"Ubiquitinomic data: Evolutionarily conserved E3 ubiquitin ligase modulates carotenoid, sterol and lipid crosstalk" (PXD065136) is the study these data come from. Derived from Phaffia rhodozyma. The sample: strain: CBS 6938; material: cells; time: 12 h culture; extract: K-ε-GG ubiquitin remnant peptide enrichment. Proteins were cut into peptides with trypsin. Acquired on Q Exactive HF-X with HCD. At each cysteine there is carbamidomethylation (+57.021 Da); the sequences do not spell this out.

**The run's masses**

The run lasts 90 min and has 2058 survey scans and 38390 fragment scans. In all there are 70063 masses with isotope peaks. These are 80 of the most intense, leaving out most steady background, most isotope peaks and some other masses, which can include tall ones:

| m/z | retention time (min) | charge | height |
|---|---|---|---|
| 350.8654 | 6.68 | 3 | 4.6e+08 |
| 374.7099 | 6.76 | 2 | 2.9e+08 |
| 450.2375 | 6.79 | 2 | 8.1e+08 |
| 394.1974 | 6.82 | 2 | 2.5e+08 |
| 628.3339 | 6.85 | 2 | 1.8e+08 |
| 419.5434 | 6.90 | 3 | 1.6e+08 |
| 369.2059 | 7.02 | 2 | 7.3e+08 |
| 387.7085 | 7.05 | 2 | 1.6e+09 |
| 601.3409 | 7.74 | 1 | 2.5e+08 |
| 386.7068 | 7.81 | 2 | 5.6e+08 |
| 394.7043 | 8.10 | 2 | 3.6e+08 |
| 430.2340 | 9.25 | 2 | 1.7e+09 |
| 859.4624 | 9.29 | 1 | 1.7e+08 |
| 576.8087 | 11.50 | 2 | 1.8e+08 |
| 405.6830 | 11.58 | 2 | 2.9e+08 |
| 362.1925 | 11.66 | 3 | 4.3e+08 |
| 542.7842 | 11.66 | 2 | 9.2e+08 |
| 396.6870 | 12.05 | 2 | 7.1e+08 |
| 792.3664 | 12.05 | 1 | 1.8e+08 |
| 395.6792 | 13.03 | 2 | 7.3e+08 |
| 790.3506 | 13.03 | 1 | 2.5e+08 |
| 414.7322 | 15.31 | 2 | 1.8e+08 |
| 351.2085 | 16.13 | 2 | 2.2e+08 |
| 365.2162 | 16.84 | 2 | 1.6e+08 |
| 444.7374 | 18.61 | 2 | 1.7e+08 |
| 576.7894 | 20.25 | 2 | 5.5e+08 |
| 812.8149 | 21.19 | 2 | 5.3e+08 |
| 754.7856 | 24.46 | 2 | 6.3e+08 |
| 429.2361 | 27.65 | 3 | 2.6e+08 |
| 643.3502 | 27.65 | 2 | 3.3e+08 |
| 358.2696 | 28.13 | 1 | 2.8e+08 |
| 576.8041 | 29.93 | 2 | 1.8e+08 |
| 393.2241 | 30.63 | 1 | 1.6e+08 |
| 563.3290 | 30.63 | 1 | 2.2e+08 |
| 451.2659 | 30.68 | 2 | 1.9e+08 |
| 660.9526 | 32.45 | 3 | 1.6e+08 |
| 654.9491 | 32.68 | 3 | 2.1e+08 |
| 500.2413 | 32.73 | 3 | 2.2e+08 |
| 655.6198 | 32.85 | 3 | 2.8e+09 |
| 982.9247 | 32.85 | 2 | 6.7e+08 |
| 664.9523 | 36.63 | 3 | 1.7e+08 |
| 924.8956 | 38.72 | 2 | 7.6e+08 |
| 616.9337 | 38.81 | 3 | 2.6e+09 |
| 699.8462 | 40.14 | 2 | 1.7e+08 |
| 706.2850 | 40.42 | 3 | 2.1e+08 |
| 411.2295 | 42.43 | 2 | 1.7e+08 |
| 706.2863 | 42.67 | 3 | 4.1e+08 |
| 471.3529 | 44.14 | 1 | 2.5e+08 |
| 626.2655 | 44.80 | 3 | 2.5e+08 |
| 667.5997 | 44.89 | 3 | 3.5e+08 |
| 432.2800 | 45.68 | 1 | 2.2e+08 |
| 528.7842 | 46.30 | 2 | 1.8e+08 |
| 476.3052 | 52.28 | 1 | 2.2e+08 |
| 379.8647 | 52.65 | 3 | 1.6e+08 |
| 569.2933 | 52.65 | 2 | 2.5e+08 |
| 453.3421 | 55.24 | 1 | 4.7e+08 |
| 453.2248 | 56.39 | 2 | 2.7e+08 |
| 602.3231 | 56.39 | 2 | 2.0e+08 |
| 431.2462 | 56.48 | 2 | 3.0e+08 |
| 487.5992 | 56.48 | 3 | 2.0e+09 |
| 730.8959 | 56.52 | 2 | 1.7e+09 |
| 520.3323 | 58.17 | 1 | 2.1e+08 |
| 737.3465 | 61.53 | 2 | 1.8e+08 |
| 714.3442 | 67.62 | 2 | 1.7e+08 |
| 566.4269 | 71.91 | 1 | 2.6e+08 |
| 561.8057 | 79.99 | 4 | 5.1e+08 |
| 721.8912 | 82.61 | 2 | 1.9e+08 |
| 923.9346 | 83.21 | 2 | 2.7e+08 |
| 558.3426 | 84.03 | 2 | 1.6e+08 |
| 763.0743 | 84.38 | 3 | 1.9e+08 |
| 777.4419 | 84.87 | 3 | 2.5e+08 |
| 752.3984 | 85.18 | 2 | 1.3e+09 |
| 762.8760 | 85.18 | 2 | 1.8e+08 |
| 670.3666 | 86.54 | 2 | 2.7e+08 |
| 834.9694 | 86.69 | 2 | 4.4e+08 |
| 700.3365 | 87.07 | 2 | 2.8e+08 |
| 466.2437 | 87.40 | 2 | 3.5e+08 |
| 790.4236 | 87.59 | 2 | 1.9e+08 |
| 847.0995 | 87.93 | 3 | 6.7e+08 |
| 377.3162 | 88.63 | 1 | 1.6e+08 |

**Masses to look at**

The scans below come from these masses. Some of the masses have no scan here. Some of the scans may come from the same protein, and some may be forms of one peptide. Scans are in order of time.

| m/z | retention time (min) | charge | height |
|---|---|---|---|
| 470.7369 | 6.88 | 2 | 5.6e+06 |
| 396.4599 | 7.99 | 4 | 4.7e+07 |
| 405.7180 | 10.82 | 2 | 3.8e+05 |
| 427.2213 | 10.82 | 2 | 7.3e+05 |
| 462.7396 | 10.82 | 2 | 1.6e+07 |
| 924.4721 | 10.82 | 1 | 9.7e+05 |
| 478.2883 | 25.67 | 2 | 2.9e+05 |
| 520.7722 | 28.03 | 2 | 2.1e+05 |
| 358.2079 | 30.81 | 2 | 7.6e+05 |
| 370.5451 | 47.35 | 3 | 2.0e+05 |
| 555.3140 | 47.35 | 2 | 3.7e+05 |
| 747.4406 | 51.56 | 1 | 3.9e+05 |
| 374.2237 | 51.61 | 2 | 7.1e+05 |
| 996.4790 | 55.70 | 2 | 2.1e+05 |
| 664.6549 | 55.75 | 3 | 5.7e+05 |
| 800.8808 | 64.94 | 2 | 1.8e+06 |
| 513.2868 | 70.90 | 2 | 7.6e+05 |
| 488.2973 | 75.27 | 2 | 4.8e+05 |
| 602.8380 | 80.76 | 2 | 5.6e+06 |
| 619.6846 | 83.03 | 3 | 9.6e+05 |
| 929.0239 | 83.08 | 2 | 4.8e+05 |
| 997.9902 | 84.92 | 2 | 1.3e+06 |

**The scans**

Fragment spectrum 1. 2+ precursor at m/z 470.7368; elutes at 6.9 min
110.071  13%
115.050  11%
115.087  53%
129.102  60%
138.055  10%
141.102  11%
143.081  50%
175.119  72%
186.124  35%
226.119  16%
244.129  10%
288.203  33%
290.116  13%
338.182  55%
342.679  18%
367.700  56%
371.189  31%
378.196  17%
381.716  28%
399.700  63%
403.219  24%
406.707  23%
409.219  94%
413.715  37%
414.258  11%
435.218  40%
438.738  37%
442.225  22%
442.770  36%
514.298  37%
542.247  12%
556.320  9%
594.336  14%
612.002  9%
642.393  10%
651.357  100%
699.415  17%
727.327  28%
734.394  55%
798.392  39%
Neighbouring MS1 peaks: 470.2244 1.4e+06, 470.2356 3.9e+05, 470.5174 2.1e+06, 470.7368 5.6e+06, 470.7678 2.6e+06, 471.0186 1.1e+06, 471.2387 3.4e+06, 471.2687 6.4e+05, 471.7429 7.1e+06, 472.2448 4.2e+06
Labelled peaks:
175.119: y1
338.182: y2
409.219: y3
651.357: y4
798.392: y5
399.700: y5++
435.218: y6++
143.081: b2
290.116: b3
734.394: y5-CH4SO
367.700: y5-CH4SO++
403.219: y6-CH4SO++
226.119: b3-CH4SO
115.087: a2
438.738: parent-CH4SO++
Ranking:
  AAM(+15.99)K(+114.04)AYR	confident

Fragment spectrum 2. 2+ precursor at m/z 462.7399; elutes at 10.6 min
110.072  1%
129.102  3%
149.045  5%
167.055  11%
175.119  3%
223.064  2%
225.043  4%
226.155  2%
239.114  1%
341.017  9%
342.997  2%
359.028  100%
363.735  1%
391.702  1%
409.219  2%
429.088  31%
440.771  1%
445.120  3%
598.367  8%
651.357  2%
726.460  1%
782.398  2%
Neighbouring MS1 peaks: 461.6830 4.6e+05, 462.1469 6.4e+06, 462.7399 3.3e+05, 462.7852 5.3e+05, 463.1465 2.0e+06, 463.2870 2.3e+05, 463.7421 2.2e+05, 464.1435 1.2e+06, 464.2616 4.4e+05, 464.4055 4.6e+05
Compared with scan 1, the neutral mass is about 15.99 Da lighter. Shared peaks include that scan's y1, y3 and y4. Moved by the same mass, divided by the ion's charge: that scan's y5 to 782.398, y5++ to 391.702.
Labelled peaks:
175.119: y1
409.219: y3
651.357: y4
782.398: y5
391.702: y5++
Ranking:
  AAMK(+114.04)AYR	probable

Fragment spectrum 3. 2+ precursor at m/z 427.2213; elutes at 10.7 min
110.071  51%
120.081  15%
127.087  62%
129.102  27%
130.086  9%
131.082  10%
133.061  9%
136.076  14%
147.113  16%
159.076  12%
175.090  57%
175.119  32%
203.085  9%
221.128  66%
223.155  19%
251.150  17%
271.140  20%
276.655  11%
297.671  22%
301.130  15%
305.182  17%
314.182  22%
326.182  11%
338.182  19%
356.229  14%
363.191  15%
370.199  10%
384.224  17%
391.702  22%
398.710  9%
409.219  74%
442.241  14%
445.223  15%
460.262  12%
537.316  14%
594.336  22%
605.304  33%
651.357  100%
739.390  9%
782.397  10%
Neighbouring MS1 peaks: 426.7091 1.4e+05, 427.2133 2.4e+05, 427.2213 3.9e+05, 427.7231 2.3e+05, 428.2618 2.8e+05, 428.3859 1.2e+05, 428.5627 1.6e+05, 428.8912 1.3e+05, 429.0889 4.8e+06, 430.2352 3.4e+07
Relative to scan 1, this peptide measures about 87.03 Da lighter. The peaks in common include that scan's y1, y2 and y3.
Labelled peaks:
175.119: y1
338.182: y2
409.219: y3
537.316: y4
739.390: y6
370.199: y6++
445.223: b4
136.076: Imm-Y
Ranking:
  (+43.01)-AAMKAYR	likely

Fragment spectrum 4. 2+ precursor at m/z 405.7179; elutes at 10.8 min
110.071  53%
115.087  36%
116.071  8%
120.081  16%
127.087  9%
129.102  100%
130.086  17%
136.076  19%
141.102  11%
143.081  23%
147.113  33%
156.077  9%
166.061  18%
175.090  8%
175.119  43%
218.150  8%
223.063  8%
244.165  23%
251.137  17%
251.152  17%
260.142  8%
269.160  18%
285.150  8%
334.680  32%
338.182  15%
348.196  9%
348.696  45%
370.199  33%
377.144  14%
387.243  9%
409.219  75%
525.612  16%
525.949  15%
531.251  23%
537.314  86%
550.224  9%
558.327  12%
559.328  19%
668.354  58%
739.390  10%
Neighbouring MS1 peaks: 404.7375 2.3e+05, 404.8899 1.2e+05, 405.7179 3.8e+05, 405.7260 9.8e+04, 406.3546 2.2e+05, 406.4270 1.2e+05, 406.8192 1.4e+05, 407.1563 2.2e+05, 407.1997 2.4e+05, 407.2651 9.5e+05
Against scan 2, the neutral mass is about 114.04 Da lighter. The peaks in common include that scan's y1 and y3. Shifted by that mass, divided by the ion's charge: scan 2's y4 to 537.314, y5 to 668.354, y5++ to 334.680.
Labelled peaks:
175.119: y1
338.182: y2
409.219: y3
537.314: y4
269.160: y4++
668.354: y5
334.680: y5++
739.390: y6
370.199: y6++
143.081: b2
115.087: a2
260.142: internal-MK
136.076: Imm-Y
Ranking:
  AAMKAYR	confident

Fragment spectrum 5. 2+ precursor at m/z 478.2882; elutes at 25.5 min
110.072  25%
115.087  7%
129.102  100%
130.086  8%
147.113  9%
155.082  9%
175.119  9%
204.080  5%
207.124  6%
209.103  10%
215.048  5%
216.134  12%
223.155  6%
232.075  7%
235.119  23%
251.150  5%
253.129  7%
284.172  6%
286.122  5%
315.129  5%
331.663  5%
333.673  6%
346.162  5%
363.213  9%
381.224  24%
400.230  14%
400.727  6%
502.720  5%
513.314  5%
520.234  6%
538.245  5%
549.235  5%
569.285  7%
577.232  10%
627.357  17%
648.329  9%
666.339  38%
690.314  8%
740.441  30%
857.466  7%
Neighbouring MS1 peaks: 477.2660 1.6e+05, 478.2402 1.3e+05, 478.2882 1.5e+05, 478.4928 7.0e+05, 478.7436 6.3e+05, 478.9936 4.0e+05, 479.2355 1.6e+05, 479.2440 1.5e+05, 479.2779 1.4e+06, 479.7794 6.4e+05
Labelled peaks:
175.119: y1
400.230: y3
513.314: y4
627.357: y5
740.441: y6
216.134: b2
Ranking:
  SKLNLPQR	probable

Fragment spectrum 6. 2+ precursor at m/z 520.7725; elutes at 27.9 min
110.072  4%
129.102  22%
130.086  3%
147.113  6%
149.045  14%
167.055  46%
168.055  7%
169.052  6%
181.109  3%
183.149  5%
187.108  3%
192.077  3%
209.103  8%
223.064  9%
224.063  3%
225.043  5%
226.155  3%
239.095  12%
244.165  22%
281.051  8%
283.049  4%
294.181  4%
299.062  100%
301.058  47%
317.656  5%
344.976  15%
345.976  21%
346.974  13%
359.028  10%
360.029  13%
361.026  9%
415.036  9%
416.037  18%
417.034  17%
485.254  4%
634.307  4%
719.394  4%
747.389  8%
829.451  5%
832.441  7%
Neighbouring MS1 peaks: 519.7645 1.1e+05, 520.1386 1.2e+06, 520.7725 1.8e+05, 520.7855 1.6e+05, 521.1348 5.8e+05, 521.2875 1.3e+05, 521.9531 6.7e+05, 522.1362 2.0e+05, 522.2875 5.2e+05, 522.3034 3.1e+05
Labelled peaks:
147.113: y1
832.441: y8
485.254: y9++
209.103: b2
129.102: y1-H2O
130.086: y1-NH3
181.109: a2
110.072: Imm-H
Ranking:
  AHDALADSLK	probable

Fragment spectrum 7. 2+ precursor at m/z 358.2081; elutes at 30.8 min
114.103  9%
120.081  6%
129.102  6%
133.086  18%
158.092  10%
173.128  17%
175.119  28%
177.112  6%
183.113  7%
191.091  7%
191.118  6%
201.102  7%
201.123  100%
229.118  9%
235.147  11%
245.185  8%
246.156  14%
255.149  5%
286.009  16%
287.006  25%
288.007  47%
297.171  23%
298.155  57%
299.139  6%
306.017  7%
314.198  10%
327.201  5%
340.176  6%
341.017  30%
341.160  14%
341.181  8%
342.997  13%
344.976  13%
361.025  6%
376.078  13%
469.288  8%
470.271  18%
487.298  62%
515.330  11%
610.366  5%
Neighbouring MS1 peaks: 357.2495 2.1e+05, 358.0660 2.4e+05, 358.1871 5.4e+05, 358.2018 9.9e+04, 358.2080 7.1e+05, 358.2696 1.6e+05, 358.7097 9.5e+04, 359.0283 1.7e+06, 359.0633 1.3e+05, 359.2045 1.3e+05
Labelled peaks: none made
Ranking: unknown

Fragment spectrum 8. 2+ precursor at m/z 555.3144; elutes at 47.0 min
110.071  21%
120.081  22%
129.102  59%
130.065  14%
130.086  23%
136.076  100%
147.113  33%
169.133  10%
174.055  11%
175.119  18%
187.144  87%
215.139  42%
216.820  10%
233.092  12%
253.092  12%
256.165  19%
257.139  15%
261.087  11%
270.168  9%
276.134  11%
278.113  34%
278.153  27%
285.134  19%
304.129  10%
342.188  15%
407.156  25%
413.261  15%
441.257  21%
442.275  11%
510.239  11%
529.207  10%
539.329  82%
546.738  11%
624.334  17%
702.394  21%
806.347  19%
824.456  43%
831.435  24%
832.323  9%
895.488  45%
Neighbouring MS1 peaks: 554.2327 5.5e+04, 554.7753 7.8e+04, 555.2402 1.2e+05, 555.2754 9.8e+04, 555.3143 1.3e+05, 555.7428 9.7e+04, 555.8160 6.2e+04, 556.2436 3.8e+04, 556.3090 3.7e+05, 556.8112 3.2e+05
Labelled peaks:
147.113: y1
624.334: y5
824.456: y7
895.488: y8
215.139: b2
129.102: y1-H2O
130.086: y1-NH3
187.144: a2
136.076: Imm-Y
Ranking:
  TLASIADKYK	probable

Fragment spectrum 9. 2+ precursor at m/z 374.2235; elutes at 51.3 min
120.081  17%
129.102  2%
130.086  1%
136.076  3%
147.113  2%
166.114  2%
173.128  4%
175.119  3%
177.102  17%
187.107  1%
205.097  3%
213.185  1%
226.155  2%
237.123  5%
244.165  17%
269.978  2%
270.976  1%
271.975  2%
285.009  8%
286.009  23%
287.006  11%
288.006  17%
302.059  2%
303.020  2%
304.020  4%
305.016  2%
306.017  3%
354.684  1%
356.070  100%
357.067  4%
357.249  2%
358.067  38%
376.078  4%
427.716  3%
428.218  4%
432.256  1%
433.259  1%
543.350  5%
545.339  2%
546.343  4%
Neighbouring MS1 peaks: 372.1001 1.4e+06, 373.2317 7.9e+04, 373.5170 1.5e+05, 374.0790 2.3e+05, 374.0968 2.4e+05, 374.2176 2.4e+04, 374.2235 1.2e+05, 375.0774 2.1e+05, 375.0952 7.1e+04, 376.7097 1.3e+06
Labelled peaks:
147.113: y1
244.165: y2
357.249: y3
543.350: y5
205.097: b2
129.102: y1-H2O
130.086: y1-NH3
226.155: y2-H2O
177.102: a2
120.081: Imm-F
Ranking:
  GFSVIPK	probable

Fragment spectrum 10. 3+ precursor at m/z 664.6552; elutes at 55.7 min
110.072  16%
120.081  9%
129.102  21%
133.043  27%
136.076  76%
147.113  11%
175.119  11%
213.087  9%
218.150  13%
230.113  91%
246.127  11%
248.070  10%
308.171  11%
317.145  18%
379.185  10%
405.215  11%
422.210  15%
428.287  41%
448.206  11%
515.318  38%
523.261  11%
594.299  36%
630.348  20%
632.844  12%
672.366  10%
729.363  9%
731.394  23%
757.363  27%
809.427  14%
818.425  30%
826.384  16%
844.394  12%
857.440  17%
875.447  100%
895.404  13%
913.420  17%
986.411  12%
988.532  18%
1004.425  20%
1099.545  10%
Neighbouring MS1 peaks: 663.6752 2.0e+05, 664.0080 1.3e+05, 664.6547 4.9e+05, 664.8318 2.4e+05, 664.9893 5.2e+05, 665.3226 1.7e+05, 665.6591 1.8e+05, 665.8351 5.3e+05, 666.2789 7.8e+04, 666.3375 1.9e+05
Labelled peaks:
147.113: y1
218.150: y2
428.287: y4
515.318: y5
630.348: y6
731.394: y7
818.425: y8
875.447: y9
988.532: y10
308.171: b3
523.261: b5
594.299: b6
757.363: b7
379.185: b7++
844.394: b8
1004.425: b9
129.102: y1-H2O
857.440: y9-H2O
826.384: b8-H2O
986.411: b9-H2O
729.363: a7
248.070: internal-SC
110.072: Imm-H
133.043: Imm-C(cam)
136.076: Imm-Y
Ranking:
  GIHNTAYSCLGSTDSPLAK	confident

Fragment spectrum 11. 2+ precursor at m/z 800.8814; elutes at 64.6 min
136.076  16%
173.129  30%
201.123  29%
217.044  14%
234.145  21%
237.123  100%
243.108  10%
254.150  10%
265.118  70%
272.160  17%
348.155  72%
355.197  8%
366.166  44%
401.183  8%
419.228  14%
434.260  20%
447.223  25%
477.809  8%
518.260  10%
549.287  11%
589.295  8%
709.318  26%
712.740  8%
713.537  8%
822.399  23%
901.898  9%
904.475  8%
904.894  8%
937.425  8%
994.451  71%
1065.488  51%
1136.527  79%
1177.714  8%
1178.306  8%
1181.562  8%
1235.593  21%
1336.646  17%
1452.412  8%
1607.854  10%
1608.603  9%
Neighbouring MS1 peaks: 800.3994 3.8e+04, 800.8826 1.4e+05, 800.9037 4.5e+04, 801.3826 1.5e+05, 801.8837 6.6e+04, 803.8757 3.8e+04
Labelled peaks:
234.145: y2
434.260: y4
549.287: y5
709.318: y6
822.399: y7
937.425: y8
994.451: y9
1065.488: y10
1136.527: y11
1235.593: y12
1336.646: y13
265.118: b2
366.166: b3
348.155: b3-H2O
447.223: b4-H2O
518.260: b5-H2O
589.295: b6-H2O
237.123: a2
173.129: internal-TV-CO
201.123: internal-TV
254.150: internal-TVA-H2O
272.160: internal-TVA
136.076: Imm-Y
Ranking:
  TYTVAAGDICDSISK	confident

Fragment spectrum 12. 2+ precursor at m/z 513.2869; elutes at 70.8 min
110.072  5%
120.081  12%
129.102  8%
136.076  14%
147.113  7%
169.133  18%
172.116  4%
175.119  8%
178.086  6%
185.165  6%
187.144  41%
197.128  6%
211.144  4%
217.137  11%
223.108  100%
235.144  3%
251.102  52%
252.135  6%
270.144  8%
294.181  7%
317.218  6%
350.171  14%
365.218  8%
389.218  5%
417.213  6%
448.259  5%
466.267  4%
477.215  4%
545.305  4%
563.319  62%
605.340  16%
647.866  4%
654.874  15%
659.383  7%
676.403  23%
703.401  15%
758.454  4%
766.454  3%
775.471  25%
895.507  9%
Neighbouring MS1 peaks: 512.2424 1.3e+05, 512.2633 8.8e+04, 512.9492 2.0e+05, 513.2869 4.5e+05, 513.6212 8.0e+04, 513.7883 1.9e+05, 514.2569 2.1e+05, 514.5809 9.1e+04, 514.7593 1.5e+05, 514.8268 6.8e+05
Labelled peaks:
147.113: y1
294.181: y2
365.218: y3
466.267: y4
563.319: y5
676.403: y6
775.471: y7
251.102: b2
350.171: b3
129.102: y1-H2O
448.259: y4-H2O
545.305: y5-H2O
223.108: a2
211.144: internal-IP
252.135: internal-PTA-H2O
270.144: internal-PTA
417.213: internal-PTAF
120.081: Imm-F
136.076: Imm-Y
Ranking:
  SYVIPTAFK	confident

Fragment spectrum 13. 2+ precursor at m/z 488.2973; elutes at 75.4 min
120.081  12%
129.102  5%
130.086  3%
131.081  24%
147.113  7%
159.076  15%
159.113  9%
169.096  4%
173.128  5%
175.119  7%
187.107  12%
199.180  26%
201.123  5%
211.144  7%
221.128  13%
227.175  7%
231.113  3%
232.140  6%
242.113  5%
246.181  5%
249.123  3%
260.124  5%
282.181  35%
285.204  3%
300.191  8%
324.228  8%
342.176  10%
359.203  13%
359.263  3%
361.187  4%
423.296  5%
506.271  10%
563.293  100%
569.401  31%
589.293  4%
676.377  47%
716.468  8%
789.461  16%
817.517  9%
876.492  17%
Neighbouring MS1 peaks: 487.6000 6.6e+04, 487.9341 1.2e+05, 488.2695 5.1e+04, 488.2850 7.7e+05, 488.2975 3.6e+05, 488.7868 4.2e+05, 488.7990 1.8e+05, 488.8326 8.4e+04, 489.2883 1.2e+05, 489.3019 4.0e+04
Labelled peaks:
147.113: y1
246.181: y2
359.263: y3
569.401: y5
285.204: y5++
716.468: y6
817.517: y7
159.076: b2
260.124: b3
129.102: y1-H2O
130.086: y1-NH3
242.113: b3-H2O
131.081: a2
324.228: internal-PLI
423.296: internal-PLIV
120.081: Imm-F
Ranking:
  SATFPLIVK	confident

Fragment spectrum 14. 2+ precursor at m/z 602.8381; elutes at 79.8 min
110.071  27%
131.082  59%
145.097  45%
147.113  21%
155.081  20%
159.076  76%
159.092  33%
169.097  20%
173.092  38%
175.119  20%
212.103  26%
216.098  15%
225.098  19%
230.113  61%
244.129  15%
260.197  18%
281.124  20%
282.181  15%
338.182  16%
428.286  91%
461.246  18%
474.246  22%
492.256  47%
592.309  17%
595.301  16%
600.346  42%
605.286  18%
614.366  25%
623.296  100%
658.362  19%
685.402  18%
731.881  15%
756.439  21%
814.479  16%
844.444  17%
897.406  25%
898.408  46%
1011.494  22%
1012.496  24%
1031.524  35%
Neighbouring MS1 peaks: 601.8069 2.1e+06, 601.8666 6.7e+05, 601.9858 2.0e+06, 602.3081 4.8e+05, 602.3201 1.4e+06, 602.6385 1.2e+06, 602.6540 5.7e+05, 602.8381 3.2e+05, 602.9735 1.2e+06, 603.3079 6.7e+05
Labelled peaks:
175.119: y1
600.346: y5
814.479: y7
173.092: b2
244.129: b3
155.081: b2-H2O
145.097: a2
Ranking:
  TAAFTIPSLQR	confident
Probable second peptide in the scan: HGPSLMPGGSEAAWPAIK [z=3] - y1 147.113, y2 260.197, y4 428.286, b5 492.256, y5 614.366, b6 623.296, y6 685.402, y7 756.439

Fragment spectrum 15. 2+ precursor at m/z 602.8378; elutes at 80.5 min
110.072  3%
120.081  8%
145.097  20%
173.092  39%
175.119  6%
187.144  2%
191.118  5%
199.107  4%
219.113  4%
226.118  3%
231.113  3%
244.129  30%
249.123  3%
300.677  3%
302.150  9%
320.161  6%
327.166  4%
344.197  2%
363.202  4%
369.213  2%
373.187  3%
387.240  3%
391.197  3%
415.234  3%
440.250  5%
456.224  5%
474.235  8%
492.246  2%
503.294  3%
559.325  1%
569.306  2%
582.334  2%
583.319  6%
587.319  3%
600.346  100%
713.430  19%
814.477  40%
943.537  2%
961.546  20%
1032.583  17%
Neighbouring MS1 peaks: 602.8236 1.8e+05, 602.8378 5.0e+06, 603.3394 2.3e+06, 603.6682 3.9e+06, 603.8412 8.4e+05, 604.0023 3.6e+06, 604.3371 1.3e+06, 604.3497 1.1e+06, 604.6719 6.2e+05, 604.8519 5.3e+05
The same precursor as scan 14. Recurring here: scan 14's b2, b3, y1, y5 and y7.
Labelled peaks:
175.119: y1
503.294: y4
600.346: y5
300.677: y5++
713.430: y6
814.477: y7
961.546: y8
1032.583: y9
173.092: b2
244.129: b3
391.197: b4
492.246: b5
582.334: y5-H2O
583.319: y5-NH3
943.537: y8-H2O
226.118: b3-H2O
373.187: b4-H2O
474.235: b5-H2O
587.319: b6-H2O
145.097: a2
363.202: a4
191.118: internal-AF-CO
219.113: internal-AF
231.113: internal-FT-H2O
249.123: internal-FT
302.150: internal-AFT-H2O
320.161: internal-AFT
120.081: Imm-F
Ranking:
  TAAFTIPSLQR	confident

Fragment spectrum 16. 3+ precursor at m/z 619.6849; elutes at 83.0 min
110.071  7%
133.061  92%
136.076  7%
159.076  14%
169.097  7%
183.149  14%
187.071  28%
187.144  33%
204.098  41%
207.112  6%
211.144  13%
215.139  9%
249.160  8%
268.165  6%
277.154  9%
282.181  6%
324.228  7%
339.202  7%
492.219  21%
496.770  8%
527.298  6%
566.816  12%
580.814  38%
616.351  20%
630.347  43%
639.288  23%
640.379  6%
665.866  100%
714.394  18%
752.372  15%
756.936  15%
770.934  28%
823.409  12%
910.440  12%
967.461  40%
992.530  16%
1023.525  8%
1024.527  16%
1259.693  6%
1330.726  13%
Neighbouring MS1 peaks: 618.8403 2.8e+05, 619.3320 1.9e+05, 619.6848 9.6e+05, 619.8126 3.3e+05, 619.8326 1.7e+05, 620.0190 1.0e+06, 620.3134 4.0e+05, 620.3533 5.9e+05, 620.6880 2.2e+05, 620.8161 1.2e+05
Labelled peaks:
133.061: y1
204.098: y2
277.154: b2
527.298: b4
640.379: b5
992.530: b8
496.770: b8++
580.814: b10++
1259.693: b11
630.347: b11++
1330.726: b12
665.866: b12++
714.394: b13++
770.934: b14++
187.071: y2-NH3
249.160: a2
169.097: internal-PA
183.149: internal-PL-CO
211.144: internal-PL
268.165: internal-PAV
282.181: internal-APL
324.228: internal-PLL
339.202: internal-PAVA
110.071: Imm-H
136.076: Imm-Y
Ranking:
  YLLHIQSHPAVAPLLAN	confident

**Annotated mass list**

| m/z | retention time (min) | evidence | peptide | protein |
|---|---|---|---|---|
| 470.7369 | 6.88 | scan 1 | AAM(+15.99)K(+114.04)AYR | Peptidase M20, dimerisation domain (A0A0F7SF20) |
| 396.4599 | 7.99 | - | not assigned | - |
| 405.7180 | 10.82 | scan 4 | AAMKAYR | Peptidase M20, dimerisation domain (A0A0F7SF20) |
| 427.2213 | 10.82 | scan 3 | (+43.01)-AAMKAYR (uncertain) | Peptidase M20, dimerisation domain (A0A0F7SF20), if the peptide is right |
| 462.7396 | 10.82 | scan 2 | AAMK(+114.04)AYR | Peptidase M20, dimerisation domain (A0A0F7SF20) |
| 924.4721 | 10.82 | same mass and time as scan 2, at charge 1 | AAMK(+114.04)AYR | Peptidase M20, dimerisation domain (A0A0F7SF20) |
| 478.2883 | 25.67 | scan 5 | SKLNLPQR | RNA helicase (A0A0F7SJU7) |
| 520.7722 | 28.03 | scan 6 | AHDALADSLK | Alcohol dehydrogenase (A0A0F7SMH3) |
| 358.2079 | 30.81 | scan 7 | not assigned | - |
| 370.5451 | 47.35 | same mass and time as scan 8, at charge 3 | TLASIADKYK | Alcohol dehydrogenase (A0A0F7SMH3) |
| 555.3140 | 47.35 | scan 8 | TLASIADKYK | Alcohol dehydrogenase (A0A0F7SMH3) |
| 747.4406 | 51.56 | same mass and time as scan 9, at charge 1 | GFSVIPK | Alcohol dehydrogenase (A0A0F7SMH3) |
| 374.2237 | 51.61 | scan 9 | GFSVIPK | Alcohol dehydrogenase (A0A0F7SMH3) |
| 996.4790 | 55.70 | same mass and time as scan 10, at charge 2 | GIHNTAYSCLGSTDSPLAK | Alcohol dehydrogenase (A0A0F7SMH3) |
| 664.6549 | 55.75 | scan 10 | GIHNTAYSCLGSTDSPLAK | Alcohol dehydrogenase (A0A0F7SMH3) |
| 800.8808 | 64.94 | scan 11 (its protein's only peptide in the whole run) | TYTVAAGDICDSISK | Chitinase (A0A0F7SHC3) (rests on one peptide) |
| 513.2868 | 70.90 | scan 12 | SYVIPTAFK | Peptidase M20, dimerisation domain (A0A0F7SF20) |
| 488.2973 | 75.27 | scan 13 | SATFPLIVK | RNA helicase (A0A0F7SJU7) |
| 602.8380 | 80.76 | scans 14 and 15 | TAAFTIPSLQR | RNA helicase (A0A0F7SJU7) |
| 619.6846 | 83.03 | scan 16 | YLLHIQSHPAVAPLLAN | Nucleic acid-binding protein (A0A0F7SIR2) |
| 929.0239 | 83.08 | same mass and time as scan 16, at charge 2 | YLLHIQSHPAVAPLLAN | Nucleic acid-binding protein (A0A0F7SIR2) |
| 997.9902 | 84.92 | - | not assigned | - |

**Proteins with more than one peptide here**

- Scans 1, 2, 4 and 12: 2 peptides of Peptidase M20, dimerisation domain (A0A0F7SF20, Phaffia rhodozyma). These scans cover residues 123-131 and 184-190 of its 475 residues. Scan 3 may belong here too.
- Scans 5, 13, 14 and 15: 3 peptides of RNA helicase (A0A0F7SJU7, Phaffia rhodozyma). These scans cover residues 15-22, 88-98 and 217-225 of its 442 residues.
- Scans 6, 8, 9 and 10: 4 peptides of Alcohol dehydrogenase (A0A0F7SMH3, Phaffia rhodozyma). These scans cover residues 89-98, 197-215, 218-227 and 242-248 of its 298 residues.